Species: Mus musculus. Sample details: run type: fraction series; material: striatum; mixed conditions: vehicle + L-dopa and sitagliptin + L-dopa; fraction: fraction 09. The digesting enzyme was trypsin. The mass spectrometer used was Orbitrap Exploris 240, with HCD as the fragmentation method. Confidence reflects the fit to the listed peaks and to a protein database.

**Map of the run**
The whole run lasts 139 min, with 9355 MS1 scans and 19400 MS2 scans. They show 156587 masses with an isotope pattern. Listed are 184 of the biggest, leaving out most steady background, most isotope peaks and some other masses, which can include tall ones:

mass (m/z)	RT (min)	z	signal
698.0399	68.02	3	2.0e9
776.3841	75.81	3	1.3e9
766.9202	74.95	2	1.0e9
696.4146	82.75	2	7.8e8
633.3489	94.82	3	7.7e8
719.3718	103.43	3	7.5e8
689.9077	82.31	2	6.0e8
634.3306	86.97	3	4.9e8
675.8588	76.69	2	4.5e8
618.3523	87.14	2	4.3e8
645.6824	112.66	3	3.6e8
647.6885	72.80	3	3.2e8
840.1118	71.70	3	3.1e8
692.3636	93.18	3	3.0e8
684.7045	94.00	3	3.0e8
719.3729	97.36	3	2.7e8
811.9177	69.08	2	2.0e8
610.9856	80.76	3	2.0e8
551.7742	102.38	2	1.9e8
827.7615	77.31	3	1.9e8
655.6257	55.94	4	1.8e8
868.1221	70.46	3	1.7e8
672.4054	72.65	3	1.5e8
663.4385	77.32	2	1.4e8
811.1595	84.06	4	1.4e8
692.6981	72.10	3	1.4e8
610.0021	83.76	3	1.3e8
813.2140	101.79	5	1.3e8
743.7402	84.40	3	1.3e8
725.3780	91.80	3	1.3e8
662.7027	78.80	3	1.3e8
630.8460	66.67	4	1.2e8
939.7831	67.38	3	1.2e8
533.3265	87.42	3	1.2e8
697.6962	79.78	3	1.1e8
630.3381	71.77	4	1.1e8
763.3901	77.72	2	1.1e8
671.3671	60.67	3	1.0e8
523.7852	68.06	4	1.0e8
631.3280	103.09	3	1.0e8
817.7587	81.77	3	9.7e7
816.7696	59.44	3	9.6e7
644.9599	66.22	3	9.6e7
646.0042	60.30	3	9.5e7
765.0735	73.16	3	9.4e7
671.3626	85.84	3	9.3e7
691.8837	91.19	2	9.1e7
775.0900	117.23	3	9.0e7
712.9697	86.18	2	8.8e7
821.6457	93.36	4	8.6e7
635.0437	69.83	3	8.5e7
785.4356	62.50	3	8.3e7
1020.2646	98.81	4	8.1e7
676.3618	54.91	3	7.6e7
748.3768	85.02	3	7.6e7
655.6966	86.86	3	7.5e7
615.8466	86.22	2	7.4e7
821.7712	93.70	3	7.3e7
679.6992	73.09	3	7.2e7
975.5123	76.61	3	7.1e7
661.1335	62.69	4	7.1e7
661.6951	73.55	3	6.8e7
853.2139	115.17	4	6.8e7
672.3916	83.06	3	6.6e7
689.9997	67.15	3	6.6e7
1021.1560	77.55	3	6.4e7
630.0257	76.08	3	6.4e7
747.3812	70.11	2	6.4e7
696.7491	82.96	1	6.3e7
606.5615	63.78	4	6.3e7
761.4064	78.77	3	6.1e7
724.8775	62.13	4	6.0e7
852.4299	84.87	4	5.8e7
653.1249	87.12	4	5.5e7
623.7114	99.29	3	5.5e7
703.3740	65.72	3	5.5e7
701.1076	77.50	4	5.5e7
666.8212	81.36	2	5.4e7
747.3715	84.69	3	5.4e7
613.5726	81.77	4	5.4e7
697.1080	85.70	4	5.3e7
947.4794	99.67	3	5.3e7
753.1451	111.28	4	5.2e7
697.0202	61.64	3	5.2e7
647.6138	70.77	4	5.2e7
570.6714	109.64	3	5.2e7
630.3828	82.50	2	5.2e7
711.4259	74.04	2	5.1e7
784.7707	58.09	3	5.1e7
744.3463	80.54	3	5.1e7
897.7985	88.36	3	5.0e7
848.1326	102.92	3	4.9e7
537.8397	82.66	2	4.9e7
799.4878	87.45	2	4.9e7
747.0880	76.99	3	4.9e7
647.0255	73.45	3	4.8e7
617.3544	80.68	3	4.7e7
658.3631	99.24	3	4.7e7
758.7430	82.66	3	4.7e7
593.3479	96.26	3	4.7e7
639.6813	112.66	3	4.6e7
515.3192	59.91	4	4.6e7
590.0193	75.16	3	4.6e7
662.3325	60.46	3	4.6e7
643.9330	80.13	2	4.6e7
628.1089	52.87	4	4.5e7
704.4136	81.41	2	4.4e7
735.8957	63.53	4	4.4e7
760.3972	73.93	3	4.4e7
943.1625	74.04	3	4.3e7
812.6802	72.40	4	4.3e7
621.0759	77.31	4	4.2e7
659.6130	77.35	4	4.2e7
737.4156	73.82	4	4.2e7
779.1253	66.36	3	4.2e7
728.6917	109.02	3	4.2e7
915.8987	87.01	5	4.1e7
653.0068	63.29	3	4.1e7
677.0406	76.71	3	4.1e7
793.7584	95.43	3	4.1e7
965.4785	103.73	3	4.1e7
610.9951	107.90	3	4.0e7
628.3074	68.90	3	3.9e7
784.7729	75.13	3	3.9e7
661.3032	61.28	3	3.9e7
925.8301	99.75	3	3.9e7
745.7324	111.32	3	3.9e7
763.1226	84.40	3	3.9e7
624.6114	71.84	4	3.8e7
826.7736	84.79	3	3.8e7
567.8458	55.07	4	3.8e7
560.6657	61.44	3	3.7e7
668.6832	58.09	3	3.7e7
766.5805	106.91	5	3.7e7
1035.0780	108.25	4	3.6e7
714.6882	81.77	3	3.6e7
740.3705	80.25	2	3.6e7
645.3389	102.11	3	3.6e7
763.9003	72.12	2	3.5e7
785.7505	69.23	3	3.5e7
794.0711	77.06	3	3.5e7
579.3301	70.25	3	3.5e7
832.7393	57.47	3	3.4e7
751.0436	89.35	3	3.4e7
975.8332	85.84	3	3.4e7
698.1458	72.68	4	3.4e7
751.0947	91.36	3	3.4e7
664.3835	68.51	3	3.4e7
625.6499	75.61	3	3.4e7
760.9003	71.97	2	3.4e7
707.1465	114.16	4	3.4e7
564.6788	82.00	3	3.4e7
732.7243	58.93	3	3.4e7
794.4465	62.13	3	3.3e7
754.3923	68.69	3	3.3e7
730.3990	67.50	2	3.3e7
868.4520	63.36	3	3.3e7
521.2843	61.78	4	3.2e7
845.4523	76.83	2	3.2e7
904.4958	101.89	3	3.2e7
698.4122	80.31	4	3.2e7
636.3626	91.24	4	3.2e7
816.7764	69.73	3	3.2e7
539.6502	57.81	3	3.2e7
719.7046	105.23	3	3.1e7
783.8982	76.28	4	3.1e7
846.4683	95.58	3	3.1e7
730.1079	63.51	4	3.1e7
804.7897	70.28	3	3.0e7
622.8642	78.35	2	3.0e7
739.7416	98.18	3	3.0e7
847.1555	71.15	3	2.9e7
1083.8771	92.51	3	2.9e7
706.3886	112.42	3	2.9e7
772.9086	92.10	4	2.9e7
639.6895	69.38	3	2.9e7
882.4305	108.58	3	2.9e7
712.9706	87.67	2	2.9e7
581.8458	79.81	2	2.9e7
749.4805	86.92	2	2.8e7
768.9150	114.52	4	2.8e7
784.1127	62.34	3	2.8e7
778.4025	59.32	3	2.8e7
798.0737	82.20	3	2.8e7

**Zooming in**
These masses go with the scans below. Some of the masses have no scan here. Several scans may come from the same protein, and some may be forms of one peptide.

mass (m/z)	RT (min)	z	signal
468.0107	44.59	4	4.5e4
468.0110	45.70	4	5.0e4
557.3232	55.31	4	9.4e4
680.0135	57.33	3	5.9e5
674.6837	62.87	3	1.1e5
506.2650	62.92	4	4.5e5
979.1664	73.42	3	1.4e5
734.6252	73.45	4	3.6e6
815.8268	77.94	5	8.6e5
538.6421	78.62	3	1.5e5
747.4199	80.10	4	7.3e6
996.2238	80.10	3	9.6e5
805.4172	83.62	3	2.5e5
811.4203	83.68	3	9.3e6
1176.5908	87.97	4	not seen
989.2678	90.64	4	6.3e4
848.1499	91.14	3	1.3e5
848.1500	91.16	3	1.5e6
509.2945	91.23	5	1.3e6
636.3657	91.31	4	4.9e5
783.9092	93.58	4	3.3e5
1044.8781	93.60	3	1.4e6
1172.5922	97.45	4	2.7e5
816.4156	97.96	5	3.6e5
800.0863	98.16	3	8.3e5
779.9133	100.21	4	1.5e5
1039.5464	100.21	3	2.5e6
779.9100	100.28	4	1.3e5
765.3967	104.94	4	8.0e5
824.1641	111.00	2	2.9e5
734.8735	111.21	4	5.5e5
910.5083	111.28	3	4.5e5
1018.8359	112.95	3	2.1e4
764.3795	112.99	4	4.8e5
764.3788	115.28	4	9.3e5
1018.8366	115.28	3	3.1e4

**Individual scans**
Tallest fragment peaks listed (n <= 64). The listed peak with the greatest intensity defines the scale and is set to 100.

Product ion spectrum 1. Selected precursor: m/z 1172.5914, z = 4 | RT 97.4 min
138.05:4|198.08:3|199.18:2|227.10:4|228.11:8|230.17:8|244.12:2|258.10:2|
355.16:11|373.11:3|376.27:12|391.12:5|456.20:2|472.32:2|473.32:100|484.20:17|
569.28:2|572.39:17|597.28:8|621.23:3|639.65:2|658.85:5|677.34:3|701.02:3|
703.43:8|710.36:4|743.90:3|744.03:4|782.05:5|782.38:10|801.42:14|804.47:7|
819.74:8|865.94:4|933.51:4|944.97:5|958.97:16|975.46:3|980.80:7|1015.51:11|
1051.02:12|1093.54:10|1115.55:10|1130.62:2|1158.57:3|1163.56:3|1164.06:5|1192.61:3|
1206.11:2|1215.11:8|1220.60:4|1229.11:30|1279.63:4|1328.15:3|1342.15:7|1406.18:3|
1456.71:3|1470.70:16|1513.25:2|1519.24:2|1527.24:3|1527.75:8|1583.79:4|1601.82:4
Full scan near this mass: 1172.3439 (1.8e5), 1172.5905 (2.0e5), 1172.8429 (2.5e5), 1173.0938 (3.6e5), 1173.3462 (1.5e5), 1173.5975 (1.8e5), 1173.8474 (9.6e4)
Match: [+229.1629]-EK[+229.1629]EERGEAVDEGEIAENLPEQEILIQSVC[+57.0215]ETMVPK[+229.1629] with an M+1 precursor
Confidence: probable, 95%
Alternative assignments: none close
Protein: Cytoplasmic dynein 1 heavy chain 1 (Dync1h1, Q9JHU4)
Fragment annotation:
  227.10 PE internal
  230.17 cleaved tag
  258.10 EQ internal
  355.16 PEQ internal
  373.11 C[+57.0215]ET-H2O internal
  376.27 y1
  391.12 C[+57.0215]ET internal
  473.32 y2
  484.20 PEQE internal
  572.39 y3
  597.28 PEQEI internal
  639.65 b13 3+
  658.85 b7 2+
  677.34 b14 3+
  701.02 b15 3+
  703.43 y4
  710.36 PEQEIL internal
  743.90 b9 2+
  744.03 b16 3+
  782.05 b17 3+
  782.38 b17 3+ isotope
  801.42 b10 2+
  804.47 y5
  819.74 b18 3+
  865.94 b11 2+
  933.51 y6
  958.97 b13 2+
  980.80 b22 3+
  1015.51 b14 2+
  1051.02 b15 2+
  1093.54 y7
  1115.55 b16 2+
  1163.56 b17-H2O 2+
  1164.06 b17-NH3 2+
  1192.61 y8
  1220.60 b18-NH3 2+
  1229.11 b18 2+
  1279.63 y9
  1342.15 b20 2+
  1406.18 b21 2+
  1470.70 b22 2+
  1527.24 b23 2+
  1527.75 b23 2+ isotope
  1583.79 b24 2+
  1601.82 b10

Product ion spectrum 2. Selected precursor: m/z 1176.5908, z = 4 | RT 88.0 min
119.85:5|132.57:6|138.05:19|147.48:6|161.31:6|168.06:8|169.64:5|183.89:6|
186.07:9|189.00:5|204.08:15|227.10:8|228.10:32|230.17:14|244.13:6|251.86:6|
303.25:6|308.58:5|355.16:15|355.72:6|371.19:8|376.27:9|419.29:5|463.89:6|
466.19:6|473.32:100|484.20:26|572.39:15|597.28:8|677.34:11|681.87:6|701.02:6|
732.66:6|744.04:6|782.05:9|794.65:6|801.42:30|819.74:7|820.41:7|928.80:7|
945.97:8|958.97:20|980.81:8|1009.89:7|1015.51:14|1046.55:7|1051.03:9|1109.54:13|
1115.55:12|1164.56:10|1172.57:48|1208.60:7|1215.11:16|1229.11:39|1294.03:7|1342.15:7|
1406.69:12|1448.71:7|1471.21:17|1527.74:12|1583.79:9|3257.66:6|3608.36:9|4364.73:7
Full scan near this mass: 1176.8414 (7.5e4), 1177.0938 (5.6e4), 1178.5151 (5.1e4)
Match: [+229.1629]-EK[+229.1629]EERGEAVDEGEIAENLPEQ[+0.9840]EILIQSVC[+57.0215]ETM[+15.9949]VPK[+229.1629]
Confidence: uncertain, 50%
Alternative assignments: [+229.1629]-EK[+229.1629]EERGEAVDEGEIAENLPEQEILIQSVC[+57.0215]ETM[+15.9949]VPK[+229.1629] with an M+1 precursor [uncertain, 40%]
Either deamidation, or the instrument picked a heavier isotope.
Protein: Cytoplasmic dynein 1 heavy chain 1 (Dync1h1, Q9JHU4)
Fragment annotation (first sequence):
  227.10 PE internal
  230.17 cleaved tag
  371.19 GEIA internal
  376.27 y1
  473.32 y2
  572.39 y3
  677.34 b14 3+
  701.02 b15 3+
  744.04 b16 3+
  782.05 b17 3+
  801.42 b10 2+
  819.74 b18 3+
  958.97 b13 2+
  1015.51 b14 2+
  1051.03 b15 2+
  1109.54 y7
  1115.55 b16 2+
  1172.57 b17 2+
  1208.60 y8
  1229.11 b18 2+
  1342.15 b20 2+
  1406.69 b21 2+
  1471.21 b22 2+
  1527.74 b23 2+

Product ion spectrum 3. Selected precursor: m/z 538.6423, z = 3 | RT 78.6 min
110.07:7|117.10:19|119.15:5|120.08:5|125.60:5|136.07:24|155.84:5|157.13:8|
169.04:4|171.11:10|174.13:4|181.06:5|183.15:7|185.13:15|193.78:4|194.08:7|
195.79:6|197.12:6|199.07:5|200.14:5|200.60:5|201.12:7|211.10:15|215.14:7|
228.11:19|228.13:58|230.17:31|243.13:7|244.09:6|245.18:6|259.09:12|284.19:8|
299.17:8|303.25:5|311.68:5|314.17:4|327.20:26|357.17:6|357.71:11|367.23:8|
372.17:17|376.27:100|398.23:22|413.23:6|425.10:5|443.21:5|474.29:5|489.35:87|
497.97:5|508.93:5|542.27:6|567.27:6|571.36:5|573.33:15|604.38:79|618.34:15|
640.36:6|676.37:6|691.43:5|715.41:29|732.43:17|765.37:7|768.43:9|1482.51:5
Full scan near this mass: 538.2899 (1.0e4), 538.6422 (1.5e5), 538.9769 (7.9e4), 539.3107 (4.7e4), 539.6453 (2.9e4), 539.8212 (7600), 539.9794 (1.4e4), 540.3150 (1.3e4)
Match: VQVALEELQDLK[+229.1629]
Confidence: secure, 99%
Alternative assignments: none close
Protein: Cytoplasmic dynein 1 heavy chain 1 (Dync1h1, Q9JHU4)
Fragment annotation:
  157.13 AL-CO internal
  171.11 VA internal
  185.13 AL internal
  200.14 a2
  211.10 b2-NH3
  215.14 LE-CO internal
  228.13 b2
  230.17 cleaved tag
  243.13 LE internal
  244.09 QD internal
  245.18 y2 2+
  259.09 EE internal
  284.19 VAL internal
  299.17 QVA internal
  314.17 ALE internal
  327.20 b3
  357.17 LQD internal
  357.71 y4-H2O 2+
  372.17 LEE internal
  376.27 y1
  398.23 b4
  413.23 VALE internal
  443.21 ALEE internal
  489.35 y2
  604.38 y3
  640.36 b6
  715.41 y4-NH3
  732.43 y4

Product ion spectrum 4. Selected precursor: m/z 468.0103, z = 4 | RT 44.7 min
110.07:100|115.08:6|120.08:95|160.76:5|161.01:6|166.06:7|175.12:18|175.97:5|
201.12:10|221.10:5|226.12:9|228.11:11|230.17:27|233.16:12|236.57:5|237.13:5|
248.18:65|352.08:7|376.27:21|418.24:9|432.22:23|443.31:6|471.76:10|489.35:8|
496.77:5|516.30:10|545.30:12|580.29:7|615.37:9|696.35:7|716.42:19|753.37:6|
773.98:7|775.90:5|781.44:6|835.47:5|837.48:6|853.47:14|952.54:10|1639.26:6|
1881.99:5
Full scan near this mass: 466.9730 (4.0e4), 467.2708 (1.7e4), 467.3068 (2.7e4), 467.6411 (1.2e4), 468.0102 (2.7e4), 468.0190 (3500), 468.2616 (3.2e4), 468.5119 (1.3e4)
Match: [+229.1629]-FLSDPQVHTVLVER
Confidence: probable, 90%
Alternative assignments: none close
Protein: Cytoplasmic dynein 1 heavy chain 1 (Dync1h1, Q9JHU4)
Fragment annotation:
  110.07 Imm-H
  120.08 Imm-F
  175.12 y1
  201.12 LS internal
  226.12 PQ internal
  230.17 cleaved tag
  237.13 VH internal
  418.24 y7-H2O 2+
  516.30 y4
  615.37 y5
  716.42 y6
  835.47 y7-H2O
  853.47 y7
  952.54 y8

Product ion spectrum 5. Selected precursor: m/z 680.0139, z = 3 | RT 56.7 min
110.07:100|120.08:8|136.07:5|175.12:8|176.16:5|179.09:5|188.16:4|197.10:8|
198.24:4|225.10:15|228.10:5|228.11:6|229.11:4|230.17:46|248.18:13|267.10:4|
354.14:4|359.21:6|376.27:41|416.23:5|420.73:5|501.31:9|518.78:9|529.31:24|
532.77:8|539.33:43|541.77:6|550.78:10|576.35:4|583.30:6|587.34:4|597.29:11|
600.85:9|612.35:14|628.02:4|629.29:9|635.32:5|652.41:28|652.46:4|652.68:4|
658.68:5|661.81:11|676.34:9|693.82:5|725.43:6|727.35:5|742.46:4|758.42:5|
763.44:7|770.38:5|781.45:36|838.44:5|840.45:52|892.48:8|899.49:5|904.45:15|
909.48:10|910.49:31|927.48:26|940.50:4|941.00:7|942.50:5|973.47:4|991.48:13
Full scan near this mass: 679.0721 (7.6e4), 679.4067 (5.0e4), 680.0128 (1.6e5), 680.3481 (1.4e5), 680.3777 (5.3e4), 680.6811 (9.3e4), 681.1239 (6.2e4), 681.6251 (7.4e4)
Match: [+229.1629]-EGLM[+15.9949]LDSHEELYK[+229.1629]
Confidence: secure, 99%
Alternative assignments: none close
Protein: Cytoplasmic dynein 1 heavy chain 1 (Dync1h1, Q9JHU4)
Fragment annotation:
  110.07 Imm-H
  136.07 Imm-Y
  197.10 SH-CO internal
  225.10 SH internal
  229.11 LD internal
  230.17 cleaved tag
  267.10 HE internal
  354.14 SHE internal
  359.21 b1
  376.27 y1
  416.23 b2
  501.31 a3
  529.31 b3
  539.33 y2
  612.35 b4-CH4SO
  629.29 b9 2+
  652.41 y3
  658.68 precursor-CH4SO 3+
  676.34 b4
  693.82 b10 2+
  725.43 b5-CH4SO
  763.44 y4-H2O
  781.45 y4
  840.45 b6-CH4SO
  892.48 y5-H2O
  904.45 b6
  910.49 y5
  927.48 b7-CH4SO
  973.47 b7-H2O
  991.48 b7

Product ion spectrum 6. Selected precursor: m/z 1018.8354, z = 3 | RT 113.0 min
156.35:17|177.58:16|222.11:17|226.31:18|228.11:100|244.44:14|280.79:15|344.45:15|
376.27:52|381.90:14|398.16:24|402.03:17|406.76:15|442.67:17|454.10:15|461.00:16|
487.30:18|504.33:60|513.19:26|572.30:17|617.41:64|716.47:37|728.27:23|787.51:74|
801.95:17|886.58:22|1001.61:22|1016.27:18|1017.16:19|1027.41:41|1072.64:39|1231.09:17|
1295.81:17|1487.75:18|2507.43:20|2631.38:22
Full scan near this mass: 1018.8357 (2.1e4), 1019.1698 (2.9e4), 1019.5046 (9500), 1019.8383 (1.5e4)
Match: [+42.0106]-SEPGGGEDGSAGLEVSAVQNVADVAVLQK[+229.1629]
Confidence: probable, 90%
Alternative assignments: none close
Protein: Cytoplasmic dynein 1 heavy chain 1 (Dync1h1, Q9JHU4)
Fragment annotation:
  376.27 y1
  398.16 PGGGE internal
  487.30 y2-NH3
  504.33 y2
  513.19 PGGGED internal
  617.41 y3
  716.47 y4
  787.51 y5
  886.58 y6
  1001.61 y7
  1072.64 y8

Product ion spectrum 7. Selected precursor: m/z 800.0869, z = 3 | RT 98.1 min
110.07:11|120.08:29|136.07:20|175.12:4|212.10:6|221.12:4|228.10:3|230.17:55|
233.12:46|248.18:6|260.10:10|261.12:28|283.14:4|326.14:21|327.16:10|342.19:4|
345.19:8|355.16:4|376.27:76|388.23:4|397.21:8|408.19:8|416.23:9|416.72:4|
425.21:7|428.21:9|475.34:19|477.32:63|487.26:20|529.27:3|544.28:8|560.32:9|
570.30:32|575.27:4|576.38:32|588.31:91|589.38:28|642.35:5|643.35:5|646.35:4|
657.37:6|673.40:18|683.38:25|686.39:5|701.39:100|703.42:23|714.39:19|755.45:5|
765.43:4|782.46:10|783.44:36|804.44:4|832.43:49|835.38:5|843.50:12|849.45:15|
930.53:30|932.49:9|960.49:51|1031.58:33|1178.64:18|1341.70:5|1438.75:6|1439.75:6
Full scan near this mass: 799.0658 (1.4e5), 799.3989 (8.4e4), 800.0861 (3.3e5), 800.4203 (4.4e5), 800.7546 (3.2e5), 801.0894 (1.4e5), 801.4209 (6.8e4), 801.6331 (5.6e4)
Match: [+229.1629]-DAATIMQPYFTSN[-17.0265]GLVTK[+229.1629]
Confidence: favoured, 70%
Alternative assignments: none close
Protein: Cytoplasmic dynein 1 heavy chain 1 (Dync1h1, Q9JHU4), if the peptide is right
Fragment annotation:
  120.08 Imm-F
  136.07 Imm-Y
  230.17 cleaved tag
  233.12 PY-CO internal
  260.10 MQ internal
  261.12 PY internal
  345.19 b1
  355.16 SN[-17.0265]GL internal
  376.27 y1
  388.23 a2
  408.19 PYF internal
  416.23 b2
  477.32 y2
  487.26 b3
  560.32 a4
  570.30 b4-H2O
  576.38 y3
  588.31 b4
  673.40 a5
  683.38 b5-H2O
  701.39 b5
  804.44 a6
  832.43 b6
  843.50 y6
  930.53 y7
  932.49 a7
  960.49 b7
  1031.58 y8
  1178.64 y9
  1341.70 y10
  1438.75 y11
  1439.75 y11 isotope

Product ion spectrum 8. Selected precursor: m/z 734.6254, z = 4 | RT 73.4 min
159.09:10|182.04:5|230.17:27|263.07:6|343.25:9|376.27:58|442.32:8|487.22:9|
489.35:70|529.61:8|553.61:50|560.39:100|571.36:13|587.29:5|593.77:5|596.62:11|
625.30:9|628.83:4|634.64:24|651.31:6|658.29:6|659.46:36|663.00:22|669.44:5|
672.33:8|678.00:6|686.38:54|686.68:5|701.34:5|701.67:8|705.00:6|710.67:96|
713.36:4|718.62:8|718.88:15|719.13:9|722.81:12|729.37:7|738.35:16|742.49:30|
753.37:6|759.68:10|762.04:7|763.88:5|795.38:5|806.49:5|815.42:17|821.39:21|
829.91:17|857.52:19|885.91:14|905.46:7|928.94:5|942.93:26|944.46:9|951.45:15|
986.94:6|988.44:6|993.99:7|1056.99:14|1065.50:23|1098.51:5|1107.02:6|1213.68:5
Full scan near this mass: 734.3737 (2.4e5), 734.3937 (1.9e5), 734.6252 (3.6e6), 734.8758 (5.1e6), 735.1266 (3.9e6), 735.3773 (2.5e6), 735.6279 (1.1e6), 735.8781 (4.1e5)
Match: [+229.1629]-LVEDEERRWTDENIDM[+15.9949]VALK[+229.1629]
Confidence: secure, 99%
Alternative assignments: none close
Protein: Cytoplasmic dynein 1 heavy chain 1 (Dync1h1, Q9JHU4)
Fragment annotation:
  159.09 Imm-W
  230.17 cleaved tag
  263.07 DM[+15.9949] internal
  343.25 b1
  376.27 y1
  442.32 b2
  489.35 y2
  553.61 b11 3+
  560.39 y3
  571.36 b3
  596.62 b12 3+
  628.83 b8 2+
  634.64 b13 3+
  659.46 y4
  672.33 b14 3+
  686.38 b4
  710.67 b15 3+
  713.36 b9-NH3 2+
  718.62 precursor-CH4SO 4+
  718.88 precursor-CH4SO 4+ isotope
  719.13 precursor-CH4SO 4+ 2nd isotope
  742.49 y5-CH4SO
  759.68 b16 3+
  763.88 b10-NH3 2+
  806.49 y5
  815.42 b5
  821.39 b11-NH3 2+
  829.91 b11 2+
  857.52 y6-CH4SO
  885.91 b12-NH3 2+
  942.93 b13-NH3 2+
  944.46 b6
  951.45 b13 2+
  1056.99 b15-NH3 2+
  1065.50 b15 2+
  1213.68 y9-CH4SO

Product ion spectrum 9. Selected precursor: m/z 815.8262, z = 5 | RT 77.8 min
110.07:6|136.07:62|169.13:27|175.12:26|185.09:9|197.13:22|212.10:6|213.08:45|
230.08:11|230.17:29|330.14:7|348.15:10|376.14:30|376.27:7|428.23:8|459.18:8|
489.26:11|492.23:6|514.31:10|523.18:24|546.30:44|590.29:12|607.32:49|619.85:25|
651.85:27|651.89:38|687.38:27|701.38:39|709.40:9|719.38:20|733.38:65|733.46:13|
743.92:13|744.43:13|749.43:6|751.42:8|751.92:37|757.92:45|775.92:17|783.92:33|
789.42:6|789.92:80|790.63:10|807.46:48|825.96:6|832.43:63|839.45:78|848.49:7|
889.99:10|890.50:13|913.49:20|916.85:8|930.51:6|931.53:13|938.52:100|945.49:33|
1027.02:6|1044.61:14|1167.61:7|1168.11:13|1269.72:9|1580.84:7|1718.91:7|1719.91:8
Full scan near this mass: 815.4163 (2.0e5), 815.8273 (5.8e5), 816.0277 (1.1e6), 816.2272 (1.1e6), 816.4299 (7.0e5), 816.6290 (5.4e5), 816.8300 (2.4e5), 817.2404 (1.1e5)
Match: [+229.1629]-M[+15.9949]DLEK[+229.1629]PNYIVPDYM[+15.9949]PVVYDK[+229.1629]LPQPPTHR
Confidence: secure, 99%
Alternative assignments: none close
Protein: Cytoplasmic dynein 1 heavy chain 1 (Dync1h1, Q9JHU4)
Fragment annotation:
  110.07 Imm-H
  136.07 Imm-Y
  169.13 VP-CO internal
  175.12 y1
  185.09 PD-CO internal
  197.13 VP internal
  212.10 PN internal
  213.08 PD internal
  230.17 cleaved tag
  376.14 PDY internal
  428.23 b2-CH4SO
  492.23 b2
  523.18 PDYM[+15.9949] internal
  546.30 b5 2+
  590.29 y5-NH3
  607.32 y5
  651.85 b7 2+
  651.89 y9 2+
  709.40 y10 2+
  733.38 b8 2+
  749.43 YDK[+229.1629]L internal
  789.92 b9 2+
  832.43 y7
  839.45 b10 2+
  889.99 y13 2+
  890.50 y13 2+ isotope
  931.53 PVVYDK[+229.1629] internal
  938.52 y14 2+
  945.49 b12 2+
  1027.02 b13 2+
  1580.84 y11

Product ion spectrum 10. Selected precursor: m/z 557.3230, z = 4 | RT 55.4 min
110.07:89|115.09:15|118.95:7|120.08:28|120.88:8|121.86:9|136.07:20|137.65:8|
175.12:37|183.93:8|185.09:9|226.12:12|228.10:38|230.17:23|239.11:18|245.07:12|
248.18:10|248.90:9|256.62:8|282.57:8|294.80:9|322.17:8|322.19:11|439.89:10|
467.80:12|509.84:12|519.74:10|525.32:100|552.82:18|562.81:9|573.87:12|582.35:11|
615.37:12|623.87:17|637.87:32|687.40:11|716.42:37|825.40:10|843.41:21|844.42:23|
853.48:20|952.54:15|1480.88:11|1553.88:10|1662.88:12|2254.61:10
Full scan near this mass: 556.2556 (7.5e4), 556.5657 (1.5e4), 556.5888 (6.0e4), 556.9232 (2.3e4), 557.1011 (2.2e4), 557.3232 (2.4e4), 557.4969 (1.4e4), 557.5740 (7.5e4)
Against scan 4, this peptide measures about 357.25 Da heavier. Shared peaks include that scan's y1, y5, y6, y7 and y8.
Match: [+229.1629]-K[+229.1629]FLSDPQVHTVLVER
Confidence: secure, 99%
Alternative assignments: none close
Protein: Cytoplasmic dynein 1 heavy chain 1 (Dync1h1, Q9JHU4)
Fragment annotation:
  110.07 Imm-H
  120.08 Imm-F
  175.12 y1
  226.12 PQ internal
  230.17 cleaved tag
  239.11 HT internal
  467.80 b4 2+
  525.32 b5 2+
  552.82 precursor-H2O 4+
  615.37 y5
  637.87 b7 2+
  687.40 b8 2+
  716.42 y6
  853.48 y7
  952.54 y8

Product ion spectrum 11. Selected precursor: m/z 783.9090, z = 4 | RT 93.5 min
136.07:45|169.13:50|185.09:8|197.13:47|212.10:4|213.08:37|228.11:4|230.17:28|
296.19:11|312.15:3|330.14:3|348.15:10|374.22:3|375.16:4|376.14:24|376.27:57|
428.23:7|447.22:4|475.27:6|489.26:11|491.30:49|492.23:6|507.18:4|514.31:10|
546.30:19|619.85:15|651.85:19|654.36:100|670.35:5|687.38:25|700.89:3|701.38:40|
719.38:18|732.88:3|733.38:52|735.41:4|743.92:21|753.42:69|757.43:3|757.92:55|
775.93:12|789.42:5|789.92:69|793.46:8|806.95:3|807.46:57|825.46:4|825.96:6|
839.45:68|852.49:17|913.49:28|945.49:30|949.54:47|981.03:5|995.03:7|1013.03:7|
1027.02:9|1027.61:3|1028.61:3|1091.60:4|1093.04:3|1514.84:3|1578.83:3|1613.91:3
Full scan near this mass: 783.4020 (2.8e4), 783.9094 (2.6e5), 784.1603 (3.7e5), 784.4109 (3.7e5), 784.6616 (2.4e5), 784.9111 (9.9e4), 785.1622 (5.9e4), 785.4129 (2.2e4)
Relative to scan 9, this peptide measures about 942.49 Da lighter. The peaks in common include scan 9's b2, b5 2+, b7 2+, b8 2+, b9 2+, b10 2+, b12 2+ and b13 2+.
Match: [+229.1629]-M[+15.9949]DLEK[+229.1629]PNYIVPDYMPVVYDK[+229.1629]
Confidence: secure, 99%
Alternative assignments: none close
Protein: Cytoplasmic dynein 1 heavy chain 1 (Dync1h1, Q9JHU4)
Fragment annotation:
  136.07 Imm-Y
  169.13 VP-CO internal
  185.09 PD-CO internal
  197.13 VP internal
  212.10 PN internal
  213.08 PD internal
  230.17 cleaved tag
  296.19 PVV internal
  312.15 VPD internal
  375.16 PNY internal
  376.14 PDY internal
  376.27 y1
  428.23 b2-CH4SO
  475.27 y6 2+
  491.30 y2
  492.23 b2
  507.18 PDYM internal
  546.30 b5 2+
  651.85 b7 2+
  654.36 y3
  670.35 b4-CH4SO
  733.38 b8 2+
  735.41 y4-H2O
  753.42 y4
  789.92 b9 2+
  839.45 b10 2+
  852.49 y5
  945.49 b12 2+
  949.54 y6
  1027.02 b13 2+
  1027.61 b5-CH4SO
  1028.61 b5-CH4SO isotope
  1091.60 b5
  1514.84 b9-CH4SO
  1578.83 b9
  1613.91 b10-CH4SO

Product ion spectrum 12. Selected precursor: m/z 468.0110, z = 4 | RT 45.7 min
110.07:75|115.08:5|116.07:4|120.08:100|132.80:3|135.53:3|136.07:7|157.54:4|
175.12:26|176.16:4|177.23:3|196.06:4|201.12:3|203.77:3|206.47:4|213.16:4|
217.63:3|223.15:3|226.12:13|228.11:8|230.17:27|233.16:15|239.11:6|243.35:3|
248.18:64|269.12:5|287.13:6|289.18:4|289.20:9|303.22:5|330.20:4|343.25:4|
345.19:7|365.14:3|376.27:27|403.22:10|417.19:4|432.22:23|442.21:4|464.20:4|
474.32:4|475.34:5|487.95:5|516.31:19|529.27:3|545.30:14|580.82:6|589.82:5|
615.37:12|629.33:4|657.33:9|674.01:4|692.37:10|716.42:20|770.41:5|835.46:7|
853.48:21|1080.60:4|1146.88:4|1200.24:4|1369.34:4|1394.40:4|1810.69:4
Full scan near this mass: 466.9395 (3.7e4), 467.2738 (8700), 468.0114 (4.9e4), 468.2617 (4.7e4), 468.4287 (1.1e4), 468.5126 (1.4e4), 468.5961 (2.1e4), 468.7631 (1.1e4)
Same precursor as scan 4. Shared peaks include that scan's y1, y4, y5, y6 and y7.
Match: [+229.1629]-FLSDPQVHTVLVER
Confidence: secure, 99%
Alternative assignments: none close
Protein: Cytoplasmic dynein 1 heavy chain 1 (Dync1h1, Q9JHU4)
Fragment annotation:
  110.07 Imm-H
  120.08 Imm-F
  175.12 y1
  201.12 LS internal
  213.16 VL internal
  226.12 PQ internal
  230.17 cleaved tag
  239.11 HT internal
  287.13 y2-NH3
  403.22 y3
  516.31 y4
  580.82 y10-NH3 2+
  615.37 y5
  692.37 b4
  716.42 y6
  835.46 y7-H2O
  853.48 y7
  1080.60 y9

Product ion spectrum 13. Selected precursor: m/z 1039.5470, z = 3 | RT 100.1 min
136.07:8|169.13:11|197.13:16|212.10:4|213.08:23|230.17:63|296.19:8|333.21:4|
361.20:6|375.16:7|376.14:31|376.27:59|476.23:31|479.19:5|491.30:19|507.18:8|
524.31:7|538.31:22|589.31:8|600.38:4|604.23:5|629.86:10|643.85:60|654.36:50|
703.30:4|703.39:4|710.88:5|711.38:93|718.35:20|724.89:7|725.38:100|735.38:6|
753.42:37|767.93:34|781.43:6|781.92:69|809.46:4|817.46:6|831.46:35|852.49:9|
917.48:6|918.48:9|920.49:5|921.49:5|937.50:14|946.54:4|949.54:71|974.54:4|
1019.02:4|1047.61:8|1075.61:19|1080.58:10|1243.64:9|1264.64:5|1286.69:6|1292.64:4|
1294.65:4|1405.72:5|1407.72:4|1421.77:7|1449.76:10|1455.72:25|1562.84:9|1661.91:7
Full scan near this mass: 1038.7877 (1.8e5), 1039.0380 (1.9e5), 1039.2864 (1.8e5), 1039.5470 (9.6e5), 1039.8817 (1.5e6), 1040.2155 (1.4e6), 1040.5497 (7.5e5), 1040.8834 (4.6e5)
Against scan 11, the neutral mass is about 15.99 Da lighter. Shared peaks include that scan's y1, y2, y3, y4, y5 and y6. Moved by the same mass, divided by the ion's charge: scan 11's b2 to 476.23, b5 to 1075.61, b5 2+ to 538.31, b7 2+ to 643.85, b8 2+ to 725.38.
Match: [+229.1629]-MDLEK[+229.1629]PNYIVPDYMPVVYDK[+229.1629]
Confidence: secure, 99%
Alternative assignments: none close
Protein: Cytoplasmic dynein 1 heavy chain 1 (Dync1h1, Q9JHU4)
Fragment annotation:
  136.07 Imm-Y
  169.13 VP-CO internal
  197.13 VP internal
  212.10 PN internal
  213.08 PD internal
  230.17 cleaved tag
  296.19 PVV internal
  333.21 a1
  361.20 b1
  375.16 PNY internal
  376.14 PDY internal
  376.27 y1
  476.23 b2
  491.30 y2
  507.18 PDYM internal
  538.31 b5 2+
  589.31 b3
  600.38 LEK[+229.1629] internal
  604.23 PDYMP internal
  643.85 b7 2+
  654.36 y3
  703.30 PDYMPV internal
  718.35 b4
  725.38 b8 2+
  753.42 y4
  781.92 b9 2+
  831.46 b10 2+
  852.49 y5
  937.50 b12 2+
  949.54 y6
  1019.02 b13 2+
  1047.61 a5
  1075.61 b5
  1080.58 y7
  1243.64 y8
  1286.69 b7
  1421.77 a8
  1449.76 b8
  1455.72 y10
  1562.84 b9
  1661.91 b10

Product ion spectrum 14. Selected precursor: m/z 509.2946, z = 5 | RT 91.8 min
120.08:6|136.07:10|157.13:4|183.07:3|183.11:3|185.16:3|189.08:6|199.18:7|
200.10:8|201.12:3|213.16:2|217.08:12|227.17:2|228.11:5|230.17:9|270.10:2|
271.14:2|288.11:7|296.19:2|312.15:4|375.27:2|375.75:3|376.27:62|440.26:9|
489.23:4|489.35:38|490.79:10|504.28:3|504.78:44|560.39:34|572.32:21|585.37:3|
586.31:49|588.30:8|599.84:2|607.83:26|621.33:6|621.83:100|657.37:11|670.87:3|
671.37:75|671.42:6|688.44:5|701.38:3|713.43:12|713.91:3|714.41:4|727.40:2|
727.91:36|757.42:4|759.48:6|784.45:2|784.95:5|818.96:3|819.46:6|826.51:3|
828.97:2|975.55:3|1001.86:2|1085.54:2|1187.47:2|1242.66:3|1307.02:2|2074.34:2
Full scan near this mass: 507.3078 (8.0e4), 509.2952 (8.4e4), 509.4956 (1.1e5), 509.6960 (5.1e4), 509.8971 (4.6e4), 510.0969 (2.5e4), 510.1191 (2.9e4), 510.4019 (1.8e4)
Match: [+229.1629]-YK[+229.1629]EEYAVLISEAQAIK[+229.1629]
Confidence: secure, 99%
Alternative assignments: none close
Protein: Cytoplasmic dynein 1 heavy chain 1 (Dync1h1, Q9JHU4)
Fragment annotation:
  136.07 Imm-Y
  183.11 IS-H2O internal
  185.16 VL-CO internal
  189.08 SE-CO internal
  199.18 LI-CO internal
  200.10 AQ internal
  201.12 IS internal
  213.16 VL internal
  217.08 SE internal
  227.17 LI internal
  230.17 cleaved tag
  270.10 SEA-H2O internal
  271.14 AQA internal
  288.11 SEA internal
  375.75 b2 2+
  376.27 y1
  440.26 b3 2+
  489.35 y2
  504.78 b4 2+
  560.39 y3
  586.31 b5 2+
  621.83 b6 2+
  671.37 b7 2+
  671.42 y4-NH3
  688.44 y4
  727.91 b8 2+
  759.48 y5
  784.45 b9 2+
  818.96 b10-H2O 2+
  975.55 y7
  1242.66 b6

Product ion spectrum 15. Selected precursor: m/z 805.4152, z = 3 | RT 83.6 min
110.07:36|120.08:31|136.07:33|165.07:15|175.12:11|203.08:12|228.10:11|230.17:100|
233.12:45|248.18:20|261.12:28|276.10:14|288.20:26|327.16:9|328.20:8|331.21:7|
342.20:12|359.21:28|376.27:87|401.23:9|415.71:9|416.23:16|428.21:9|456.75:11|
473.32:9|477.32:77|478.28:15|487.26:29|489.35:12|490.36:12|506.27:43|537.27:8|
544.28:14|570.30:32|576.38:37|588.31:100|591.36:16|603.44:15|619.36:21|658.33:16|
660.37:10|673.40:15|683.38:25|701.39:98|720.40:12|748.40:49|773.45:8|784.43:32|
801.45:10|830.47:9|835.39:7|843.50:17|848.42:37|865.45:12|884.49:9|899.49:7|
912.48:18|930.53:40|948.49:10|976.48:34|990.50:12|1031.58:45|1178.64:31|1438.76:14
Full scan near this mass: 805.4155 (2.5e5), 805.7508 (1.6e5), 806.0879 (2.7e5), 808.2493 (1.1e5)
Match: [+229.1629]-DAATIM[+15.9949]QPYFTSN[-17.0265]GLVTK[+229.1629]
Confidence: favoured, 70%
Alternative assignments: none close
Protein: Cytoplasmic dynein 1 heavy chain 1 (Dync1h1, Q9JHU4), if the peptide is right
Fragment annotation:
  120.08 Imm-F
  136.07 Imm-Y
  230.17 cleaved tag
  233.12 PY-CO internal
  261.12 PY internal
  276.10 M[+15.9949]Q internal
  376.27 y1
  416.23 b2
  477.32 y2
  487.26 b3
  570.30 b4-H2O
  576.38 y3
  588.31 b4
  673.40 a5
  683.38 b5-H2O
  701.39 b5
  784.43 b6-CH4SO
  843.50 y6
  848.42 b6
  912.48 b7-CH4SO
  930.53 y7
  948.49 a7
  976.48 b7
  1031.58 y8
  1178.64 y9
  1438.76 y11

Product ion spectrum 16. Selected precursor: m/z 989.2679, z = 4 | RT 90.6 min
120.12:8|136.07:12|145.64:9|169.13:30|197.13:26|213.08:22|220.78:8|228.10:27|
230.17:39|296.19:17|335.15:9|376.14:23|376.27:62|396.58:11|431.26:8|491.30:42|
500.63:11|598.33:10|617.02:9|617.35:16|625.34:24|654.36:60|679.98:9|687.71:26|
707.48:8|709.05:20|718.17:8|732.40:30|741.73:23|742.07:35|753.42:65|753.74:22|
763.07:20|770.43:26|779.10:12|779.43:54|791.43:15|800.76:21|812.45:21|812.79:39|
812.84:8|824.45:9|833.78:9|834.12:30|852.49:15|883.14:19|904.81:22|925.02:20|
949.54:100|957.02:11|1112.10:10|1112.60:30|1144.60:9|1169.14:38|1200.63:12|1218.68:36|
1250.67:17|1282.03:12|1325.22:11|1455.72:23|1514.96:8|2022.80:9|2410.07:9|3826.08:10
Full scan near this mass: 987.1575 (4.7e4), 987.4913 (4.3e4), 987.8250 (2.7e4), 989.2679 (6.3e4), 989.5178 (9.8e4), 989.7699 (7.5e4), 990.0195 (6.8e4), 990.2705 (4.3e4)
Against scan 11, the neutral mass is about 821.44 Da heavier. Shared peaks include scan 11's y1, y2, y3, y4, y5 and y6. Moved by the same mass, divided by the ion's charge: that scan's b5 2+ to 957.02 (b10 2+ here), b9 2+ to 1200.63 (b14 2+ here).
Match: [+229.1629]-EFTSK[+229.1629]M[+15.9949]DLEK[+229.1629]PNYIVPDYMPVVYDK[+229.1629]
Confidence: probable, 90%
Alternative assignments: none close
Protein: Cytoplasmic dynein 1 heavy chain 1 (Dync1h1, Q9JHU4)
Fragment annotation:
  136.07 Imm-Y
  230.17 cleaved tag
  296.19 PVV internal
  376.14 PDY internal
  376.27 y1
  491.30 y2
  654.36 y3
  753.42 y4
  763.07 b13 3+
  800.76 b14 3+
  833.78 b15 3+
  852.49 y5
  949.54 y6
  957.02 b10 2+
  1200.63 b14 2+
  1455.72 y10

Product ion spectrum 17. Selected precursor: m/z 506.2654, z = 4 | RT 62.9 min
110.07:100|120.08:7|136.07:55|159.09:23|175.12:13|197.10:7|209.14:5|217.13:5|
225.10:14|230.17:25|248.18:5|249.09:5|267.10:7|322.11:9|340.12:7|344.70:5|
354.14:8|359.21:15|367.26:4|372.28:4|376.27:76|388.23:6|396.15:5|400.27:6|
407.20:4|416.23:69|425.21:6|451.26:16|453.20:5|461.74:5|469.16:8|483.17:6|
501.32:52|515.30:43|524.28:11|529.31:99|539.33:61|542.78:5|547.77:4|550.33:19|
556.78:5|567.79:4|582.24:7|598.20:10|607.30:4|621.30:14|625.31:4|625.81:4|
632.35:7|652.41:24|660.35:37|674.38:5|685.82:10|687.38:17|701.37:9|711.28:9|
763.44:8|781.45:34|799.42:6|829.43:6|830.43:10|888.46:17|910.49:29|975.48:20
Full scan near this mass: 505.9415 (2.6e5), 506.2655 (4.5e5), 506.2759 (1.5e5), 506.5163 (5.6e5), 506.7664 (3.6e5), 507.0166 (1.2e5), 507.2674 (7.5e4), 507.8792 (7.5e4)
Relative to scan 5, this peptide measures about 15.99 Da lighter. Recurring here: that scan's b1, b2, b3, y1, y2, y3, y4 and y5. Moved by the same mass, divided by the ion's charge: that scan's b4 to 660.35, b6 to 888.46, b7 to 975.48, b9 2+ to 621.30, b10 2+ to 685.82.
Match: [+229.1629]-EGLMLDSHEELYK[+229.1629]
Confidence: secure, 99%
Alternative assignments: none close
Protein: Cytoplasmic dynein 1 heavy chain 1 (Dync1h1, Q9JHU4)
Fragment annotation:
  110.07 Imm-H
  136.07 Imm-Y
  197.10 SH-CO internal
  225.10 SH internal
  230.17 cleaved tag
  249.09 HE-H2O internal
  267.10 HE internal
  322.11 DSH-H2O internal
  340.12 DSH internal
  354.14 SHE internal
  359.21 b1
  376.27 y1
  388.23 a2
  396.15 HEE internal
  416.23 b2
  453.20 LDSH internal
  469.16 DSHE internal
  483.17 SHEE internal
  501.32 a3
  524.28 y6 2+
  529.31 b3
  539.33 y2
  547.77 b8-H2O 2+
  556.78 b8 2+
  567.79 y7 2+
  621.30 b9 2+
  625.31 y8 2+
  625.81 y8 2+ isotope
  632.35 a4
  652.41 y3
  660.35 b4
  685.82 b10 2+
  763.44 y4-H2O
  781.45 y4
  888.46 b6
  910.49 y5
  975.48 b7
Probably co-isolated: [+229.1629]-GIDWQHVYLR, charge 3, m/z 505.94; its peaks: y1 175.12, b2 400.27, y3 451.26, b3 515.30, y4 550.33, y5 687.38, b4 701.37, b5 829.43

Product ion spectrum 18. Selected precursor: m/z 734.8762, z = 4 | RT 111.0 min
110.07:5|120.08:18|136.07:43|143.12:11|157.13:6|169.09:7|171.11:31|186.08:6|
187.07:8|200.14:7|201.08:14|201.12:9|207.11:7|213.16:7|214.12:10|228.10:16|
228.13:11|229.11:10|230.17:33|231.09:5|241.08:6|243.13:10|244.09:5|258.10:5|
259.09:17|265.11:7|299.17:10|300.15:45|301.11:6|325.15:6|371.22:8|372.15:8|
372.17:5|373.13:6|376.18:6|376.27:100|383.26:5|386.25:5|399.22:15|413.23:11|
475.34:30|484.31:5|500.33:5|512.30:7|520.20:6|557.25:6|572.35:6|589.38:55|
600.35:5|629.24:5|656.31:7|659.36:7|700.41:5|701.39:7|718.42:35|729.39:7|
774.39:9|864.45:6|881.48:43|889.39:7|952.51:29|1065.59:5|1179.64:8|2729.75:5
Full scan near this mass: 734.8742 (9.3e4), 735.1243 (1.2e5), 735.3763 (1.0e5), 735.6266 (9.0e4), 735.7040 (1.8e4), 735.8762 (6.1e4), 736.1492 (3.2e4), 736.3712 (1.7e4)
Match: VAEVLFDAADANAIEEVNLAYENVK[+229.1629]
Confidence: secure, 99%
Alternative assignments: none close
Protein: Cytoplasmic dynein 1 heavy chain 1 (Dync1h1, Q9JHU4)
Fragment annotation:
  120.08 Imm-F
  136.07 Imm-Y
  143.12 a2
  171.11 b2
  186.08 AN internal
  187.07 DA internal
  200.14 NL-CO internal
  201.08 AE internal
  201.12 EV-CO internal
  213.16 VL internal
  214.12 VN internal
  228.13 NL internal
  229.11 EV internal
  230.17 cleaved tag
  231.09 EE-CO internal
  241.08 EE-H2O internal
  243.13 IE internal
  244.09 EN internal
  258.10 DAA internal
  259.09 EE internal
  299.17 NAI internal
  300.15 b3
  301.11 DAN internal
  371.22 a4
  372.15 ADAN internal
  372.17 IEE internal
  373.13 DAAD internal
  376.18 LFD internal
  376.27 y1
  399.22 b4
  413.23 AEVL internal
  475.34 y2
  484.31 a5
  512.30 b5
  572.35 y3-NH3
  589.38 y3
  659.36 b6
  700.41 y4-H2O
  701.39 y4-NH3
  718.42 y4
  774.39 b7
  864.45 y5-NH3
  881.48 y5
  952.51 y6
  1065.59 y7
  1179.64 y8

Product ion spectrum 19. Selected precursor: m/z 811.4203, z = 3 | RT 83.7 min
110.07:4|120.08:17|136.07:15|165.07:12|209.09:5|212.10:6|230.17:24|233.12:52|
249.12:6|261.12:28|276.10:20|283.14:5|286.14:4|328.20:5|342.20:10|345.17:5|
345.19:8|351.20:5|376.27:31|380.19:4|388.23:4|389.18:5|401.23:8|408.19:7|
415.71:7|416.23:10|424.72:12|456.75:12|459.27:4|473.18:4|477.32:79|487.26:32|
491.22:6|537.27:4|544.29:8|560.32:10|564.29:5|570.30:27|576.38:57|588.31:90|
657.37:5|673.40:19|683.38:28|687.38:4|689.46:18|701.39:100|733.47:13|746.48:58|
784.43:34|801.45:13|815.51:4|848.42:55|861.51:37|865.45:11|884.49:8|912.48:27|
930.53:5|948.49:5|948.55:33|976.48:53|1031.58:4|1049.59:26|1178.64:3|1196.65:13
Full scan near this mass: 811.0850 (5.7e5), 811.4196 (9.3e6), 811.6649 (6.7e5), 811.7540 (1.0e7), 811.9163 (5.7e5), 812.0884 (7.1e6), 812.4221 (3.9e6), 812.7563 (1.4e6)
Match: [+229.1629]-DAATIM[+15.9949]QPYFTSN[+0.9840]GLVTK[+229.1629]
Confidence: secure, 99%
Alternative assignments: none close
Protein: Cytoplasmic dynein 1 heavy chain 1 (Dync1h1, Q9JHU4)
Fragment annotation:
  120.08 Imm-F
  136.07 Imm-Y
  230.17 cleaved tag
  233.12 PY-CO internal
  249.12 FT internal
  261.12 PY internal
  276.10 M[+15.9949]Q internal
  286.14 N[+0.9840]GL internal
  345.19 b1
  376.27 y1
  388.23 a2
  389.18 IM[+15.9949]Q internal
  408.19 PYF internal
  416.23 b2
  459.27 a3
  477.32 y2
  487.26 b3
  560.32 a4
  570.30 b4-H2O
  576.38 y3
  588.31 b4
  673.40 a5
  683.38 b5-H2O
  689.46 y4
  701.39 b5
  746.48 y5
  784.43 b6-CH4SO
  848.42 b6
  861.51 y6
  912.48 b7-CH4SO
  930.53 y7-H2O
  948.49 a7
  948.55 y7
  976.48 b7
  1031.58 y8-H2O
  1049.59 y8
  1178.64 y9-H2O
  1196.65 y9

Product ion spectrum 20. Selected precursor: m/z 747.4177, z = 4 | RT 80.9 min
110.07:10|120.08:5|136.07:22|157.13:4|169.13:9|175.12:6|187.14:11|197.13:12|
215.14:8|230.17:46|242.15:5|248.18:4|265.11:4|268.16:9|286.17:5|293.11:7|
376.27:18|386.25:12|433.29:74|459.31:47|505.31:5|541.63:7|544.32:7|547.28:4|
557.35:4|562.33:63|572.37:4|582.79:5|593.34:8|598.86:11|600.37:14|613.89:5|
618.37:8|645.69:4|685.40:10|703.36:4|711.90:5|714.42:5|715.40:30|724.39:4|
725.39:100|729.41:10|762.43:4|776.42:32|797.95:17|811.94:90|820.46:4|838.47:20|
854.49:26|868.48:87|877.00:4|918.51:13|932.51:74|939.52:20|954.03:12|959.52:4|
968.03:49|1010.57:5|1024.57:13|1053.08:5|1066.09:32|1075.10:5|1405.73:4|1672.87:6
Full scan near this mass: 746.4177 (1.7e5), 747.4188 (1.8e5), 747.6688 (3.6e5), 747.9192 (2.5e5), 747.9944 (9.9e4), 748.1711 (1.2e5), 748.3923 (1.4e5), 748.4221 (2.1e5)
Match: TK[+229.1629]PVTGNLRPEEALQALTIYEGK[+229.1629]
Confidence: secure, 99%
Alternative assignments: none close
Protein: Cytoplasmic dynein 1 heavy chain 1 (Dync1h1, Q9JHU4)
Fragment annotation:
  136.07 Imm-Y
  169.13 PV-CO internal
  187.14 LT-CO internal
  197.13 PV internal
  215.14 LT internal
  230.17 cleaved tag
  242.15 LQ internal
  265.11 YE-CO internal
  268.16 ALT-H2O internal
  286.17 ALT internal
  293.11 YE internal
  376.27 y1
  433.29 y2
  459.31 b2
  541.63 b13 3+
  544.32 y3-H2O
  562.33 y3
  598.86 b9 2+
  645.69 b16 3+
  711.90 b11 2+
  725.39 y4
  776.42 b12 2+
  811.94 b13 2+
  820.46 y5-H2O
  838.47 y5
  868.48 b14 2+
  932.51 b15 2+
  939.52 y6
  959.52 b16-NH3 2+
  968.03 b16 2+
  1024.57 b17 2+
  1066.09 b18-H2O 2+
  1075.10 b18 2+

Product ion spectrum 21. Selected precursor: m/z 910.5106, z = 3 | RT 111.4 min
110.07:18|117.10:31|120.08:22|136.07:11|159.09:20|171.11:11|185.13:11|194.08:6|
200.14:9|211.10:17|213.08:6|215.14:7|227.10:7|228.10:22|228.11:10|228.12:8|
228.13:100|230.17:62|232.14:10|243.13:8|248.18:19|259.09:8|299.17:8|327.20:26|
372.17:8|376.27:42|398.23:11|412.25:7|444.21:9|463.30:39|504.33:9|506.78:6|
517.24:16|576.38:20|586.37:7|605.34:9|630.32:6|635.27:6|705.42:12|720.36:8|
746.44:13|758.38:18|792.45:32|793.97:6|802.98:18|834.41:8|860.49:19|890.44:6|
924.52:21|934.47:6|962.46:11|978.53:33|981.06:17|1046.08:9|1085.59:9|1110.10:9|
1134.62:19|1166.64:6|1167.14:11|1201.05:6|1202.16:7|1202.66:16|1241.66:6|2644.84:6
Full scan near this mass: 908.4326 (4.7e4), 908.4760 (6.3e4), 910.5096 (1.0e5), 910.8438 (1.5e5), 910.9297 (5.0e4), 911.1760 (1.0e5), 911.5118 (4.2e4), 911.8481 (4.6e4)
Compared with scan 3, the neutral mass is about 1115.60 Da heavier. The peaks in common include that scan's b2, b3, b4 and y1. Moved by the same mass, divided by the ion's charge: that scan's y2 2+ to 802.98 (y10 2+ here).
Match: VQVALEELQDLK[+229.1629]GVWSELSK[+229.1629]
Confidence: secure, 99%
Alternative assignments: none close
Protein: Cytoplasmic dynein 1 heavy chain 1 (Dync1h1, Q9JHU4)
Fragment annotation:
  159.09 Imm-W
  171.11 VA internal
  185.13 AL internal
  200.14 a2
  211.10 b2-NH3
  215.14 LE-CO internal
  228.13 b2
  230.17 cleaved tag
  243.13 LE internal
  259.09 EE internal
  299.17 QVA internal
  327.20 b3
  372.17 LEE internal
  376.27 y1
  398.23 b4
  412.25 QVAL internal
  463.30 y2
  576.38 y3
  586.37 DLK[+229.1629] internal
  705.42 y4
  746.44 y9 2+
  792.45 y5
  793.97 y10-H2O 2+
  802.98 y10 2+
  860.49 y11 2+
  924.52 y12 2+
  978.53 y6
  981.06 y13 2+
  1110.10 y15 2+
  1134.62 y8
  1166.64 y16 2+
  1167.14 y16 2+ isotope
  1202.16 y17 2+
  1202.66 y17 2+ isotope

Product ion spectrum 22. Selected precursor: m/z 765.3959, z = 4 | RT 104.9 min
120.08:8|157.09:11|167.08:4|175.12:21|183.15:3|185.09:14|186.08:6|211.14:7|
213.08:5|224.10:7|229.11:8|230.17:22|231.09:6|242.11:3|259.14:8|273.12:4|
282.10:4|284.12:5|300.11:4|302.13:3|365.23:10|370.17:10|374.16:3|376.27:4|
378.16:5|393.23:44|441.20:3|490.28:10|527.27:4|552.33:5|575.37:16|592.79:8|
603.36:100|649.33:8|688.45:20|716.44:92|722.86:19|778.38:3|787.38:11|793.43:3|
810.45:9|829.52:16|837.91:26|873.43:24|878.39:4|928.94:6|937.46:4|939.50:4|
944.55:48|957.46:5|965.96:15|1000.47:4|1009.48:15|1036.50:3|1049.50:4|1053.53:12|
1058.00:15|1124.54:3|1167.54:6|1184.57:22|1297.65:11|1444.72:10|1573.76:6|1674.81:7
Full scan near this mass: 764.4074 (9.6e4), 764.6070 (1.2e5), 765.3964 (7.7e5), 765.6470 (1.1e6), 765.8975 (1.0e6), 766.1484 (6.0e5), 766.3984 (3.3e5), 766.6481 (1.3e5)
Match: [+229.1629]-YPLIIDPSGQATEFIMNEYK[+229.1629]DR
Confidence: secure, 99%
Alternative assignments: none close
Protein: Cytoplasmic dynein 1 heavy chain 1 (Dync1h1, Q9JHU4)
Fragment annotation:
  120.08 Imm-F
  157.09 PS-CO internal
  167.08 PS-H2O internal
  175.12 y1
  183.15 PL-CO internal
  185.09 PS internal
  186.08 GQ internal
  211.14 PL internal
  213.08 DP internal
  224.10 PSG-H2O internal
  229.11 ID internal
  230.17 cleaved tag
  231.09 TE internal
  242.11 PSG internal
  273.12 y2-NH3
  282.10 DPS-H2O internal
  284.12 ATE-H2O internal
  300.11 DPS internal
  302.13 ATE internal
  365.23 a1
  370.17 PSGQ internal
  378.16 TEF internal
  393.23 b1
  441.20 PSGQA internal
  490.28 b2
  527.27 y6 2+
  552.33 PLIID internal
  575.37 a3
  592.79 y7 2+
  603.36 b3
  649.33 y8 2+
  688.45 a4
  716.44 b4
  722.86 y9 2+
  778.38 y10-H2O 2+
  787.38 y10 2+
  793.43 y4-NH3
  810.45 y4
  829.52 b5
  837.91 y11 2+
  873.43 y12 2+
  928.94 y13-NH3 2+
  937.46 y13 2+
  939.50 y5
  944.55 b6
  957.46 y14-NH3 2+
  965.96 y14 2+
  1000.47 y15-H2O 2+
  1009.48 y15 2+
  1036.50 y6-NH3
  1049.50 y16-NH3 2+
  1053.53 y6
  1058.00 y16 2+
  1167.54 y7-NH3
  1184.57 y7
  1297.65 y8
  1444.72 y9
  1573.76 y10
  1674.81 y11

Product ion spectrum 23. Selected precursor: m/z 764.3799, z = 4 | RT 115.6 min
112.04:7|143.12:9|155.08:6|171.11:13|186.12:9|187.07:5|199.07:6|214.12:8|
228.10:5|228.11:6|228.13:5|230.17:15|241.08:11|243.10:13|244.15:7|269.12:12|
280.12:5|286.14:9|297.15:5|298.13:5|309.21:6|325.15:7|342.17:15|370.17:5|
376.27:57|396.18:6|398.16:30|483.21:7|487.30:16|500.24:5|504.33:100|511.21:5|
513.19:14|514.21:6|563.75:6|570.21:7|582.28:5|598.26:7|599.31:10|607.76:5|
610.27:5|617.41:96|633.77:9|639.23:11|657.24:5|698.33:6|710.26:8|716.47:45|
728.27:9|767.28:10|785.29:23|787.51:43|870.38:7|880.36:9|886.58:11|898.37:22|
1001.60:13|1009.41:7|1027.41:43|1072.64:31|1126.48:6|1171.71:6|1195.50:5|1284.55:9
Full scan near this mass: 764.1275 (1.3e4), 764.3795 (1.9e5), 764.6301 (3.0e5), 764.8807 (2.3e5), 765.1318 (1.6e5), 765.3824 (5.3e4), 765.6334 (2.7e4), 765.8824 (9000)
Same neutral mass as scan 6, in a different charge state, but 3 min later. The peaks in common include scan 6's y1, y2, y3, y4, y5, y6, y7 and y8.
Match: [+42.0106]-SEPGGGEDGSAGLEVSAVQNVADVAVLQK[+229.1629]
Confidence: probable, 90%
Alternative assignments: none close
Protein: Cytoplasmic dynein 1 heavy chain 1 (Dync1h1, Q9JHU4)
Fragment annotation:
  143.12 GL-CO internal
  155.08 PG internal
  171.11 GL internal
  186.12 NV-CO internal
  187.07 GE internal
  214.12 NV internal
  228.13 VQ internal
  230.17 cleaved tag
  241.08 b2-H2O
  243.10 QN internal
  244.15 y2-NH3 2+
  269.12 PGGG internal
  286.14 VAD internal
  309.21 y3 2+
  342.17 VQN internal
  376.27 y1
  398.16 PGGGE internal
  487.30 y2-NH3
  504.33 y2
  513.19 PGGGED internal
  617.41 y3
  716.47 y4
  787.51 y5
  886.58 y6
  1001.60 y7
  1072.64 y8
  1171.71 y9

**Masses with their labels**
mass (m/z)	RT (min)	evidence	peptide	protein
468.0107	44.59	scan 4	[+229.1629]-FLSDPQVHTVLVER	Dync1h1
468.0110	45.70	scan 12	[+229.1629]-FLSDPQVHTVLVER	Dync1h1
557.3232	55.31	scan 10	[+229.1629]-K[+229.1629]FLSDPQVHTVLVER	Dync1h1
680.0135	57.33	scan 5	[+229.1629]-EGLM[+15.9949]LDSHEELYK[+229.1629]	Dync1h1
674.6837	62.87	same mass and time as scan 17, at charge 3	[+229.1629]-EGLMLDSHEELYK[+229.1629]	Dync1h1
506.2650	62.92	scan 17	[+229.1629]-EGLMLDSHEELYK[+229.1629]	Dync1h1
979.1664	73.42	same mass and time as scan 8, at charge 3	[+229.1629]-LVEDEERRWTDENIDM[+15.9949]VALK[+229.1629]	Dync1h1
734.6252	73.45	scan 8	[+229.1629]-LVEDEERRWTDENIDM[+15.9949]VALK[+229.1629]	Dync1h1
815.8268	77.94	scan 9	[+229.1629]-M[+15.9949]DLEK[+229.1629]PNYIVPDYM[+15.9949]PVVYDK[+229.1629]LPQPPTHR	Dync1h1
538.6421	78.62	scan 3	VQVALEELQDLK[+229.1629]	Dync1h1
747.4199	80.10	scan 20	TK[+229.1629]PVTGNLRPEEALQALTIYEGK[+229.1629]	Dync1h1
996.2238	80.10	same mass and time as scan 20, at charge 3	TK[+229.1629]PVTGNLRPEEALQALTIYEGK[+229.1629]	Dync1h1
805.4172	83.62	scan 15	[+229.1629]-DAATIM[+15.9949]QPYFTSN[-17.0265]GLVTK[+229.1629] (uncertain)	Dync1h1, if the peptide is right
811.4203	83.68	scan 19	[+229.1629]-DAATIM[+15.9949]QPYFTSN[+0.9840]GLVTK[+229.1629]	Dync1h1
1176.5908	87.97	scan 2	[+229.1629]-EK[+229.1629]EERGEAVDEGEIAENLPEQ[+0.9840]EILIQSVC[+57.0215]ETM[+15.9949]VPK[+229.1629] (uncertain)	Dync1h1
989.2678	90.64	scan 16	[+229.1629]-EFTSK[+229.1629]M[+15.9949]DLEK[+229.1629]PNYIVPDYMPVVYDK[+229.1629]	Dync1h1
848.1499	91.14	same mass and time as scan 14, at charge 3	[+229.1629]-YK[+229.1629]EEYAVLISEAQAIK[+229.1629]	Dync1h1
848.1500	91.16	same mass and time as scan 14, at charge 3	[+229.1629]-YK[+229.1629]EEYAVLISEAQAIK[+229.1629]	Dync1h1
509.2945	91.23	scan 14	[+229.1629]-YK[+229.1629]EEYAVLISEAQAIK[+229.1629]	Dync1h1
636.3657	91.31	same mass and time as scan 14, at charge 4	[+229.1629]-YK[+229.1629]EEYAVLISEAQAIK[+229.1629]	Dync1h1
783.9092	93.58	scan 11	[+229.1629]-M[+15.9949]DLEK[+229.1629]PNYIVPDYMPVVYDK[+229.1629]	Dync1h1
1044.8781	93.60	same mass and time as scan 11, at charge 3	[+229.1629]-M[+15.9949]DLEK[+229.1629]PNYIVPDYMPVVYDK[+229.1629]	Dync1h1
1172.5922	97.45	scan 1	[+229.1629]-EK[+229.1629]EERGEAVDEGEIAENLPEQEILIQSVC[+57.0215]ETMVPK[+229.1629] with an M+1 precursor	Dync1h1
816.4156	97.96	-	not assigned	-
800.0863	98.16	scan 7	[+229.1629]-DAATIMQPYFTSN[-17.0265]GLVTK[+229.1629] (uncertain)	Dync1h1, if the peptide is right
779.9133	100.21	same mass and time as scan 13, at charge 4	[+229.1629]-MDLEK[+229.1629]PNYIVPDYMPVVYDK[+229.1629]	Dync1h1
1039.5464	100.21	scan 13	[+229.1629]-MDLEK[+229.1629]PNYIVPDYMPVVYDK[+229.1629]	Dync1h1
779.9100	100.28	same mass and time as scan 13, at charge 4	[+229.1629]-MDLEK[+229.1629]PNYIVPDYMPVVYDK[+229.1629]	Dync1h1
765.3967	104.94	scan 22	[+229.1629]-YPLIIDPSGQATEFIMNEYK[+229.1629]DR	Dync1h1
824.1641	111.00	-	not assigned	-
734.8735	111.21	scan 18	VAEVLFDAADANAIEEVNLAYENVK[+229.1629]	Dync1h1
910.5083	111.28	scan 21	VQVALEELQDLK[+229.1629]GVWSELSK[+229.1629]	Dync1h1
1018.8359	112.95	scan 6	[+42.0106]-SEPGGGEDGSAGLEVSAVQNVADVAVLQK[+229.1629]	Dync1h1
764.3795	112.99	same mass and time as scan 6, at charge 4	[+42.0106]-SEPGGGEDGSAGLEVSAVQNVADVAVLQK[+229.1629]	Dync1h1
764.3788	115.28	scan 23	[+42.0106]-SEPGGGEDGSAGLEVSAVQNVADVAVLQK[+229.1629]	Dync1h1
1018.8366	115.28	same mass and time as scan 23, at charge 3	[+42.0106]-SEPGGGEDGSAGLEVSAVQNVADVAVLQK[+229.1629]	Dync1h1

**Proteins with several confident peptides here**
- Scans 1, 2, 3, 4, 5, 6, 8, 9, 10, 11, 12, 13, 14, 16, 17, 18, 19, 20, 21, 22 and 23: 16 peptides of Cytoplasmic dynein 1 heavy chain 1 (Dync1h1, Q9JHU4). These scans cover residues 2-30, 65-79, 505-529, 1262-1284, 1317-1336, 2112-2146, 2416-2433, 2835-2854, 3038-3050, 3106-3138, 3445-3460 and 3584-3605 of its 4644 residues. Scans 7 and 15 may belong here too.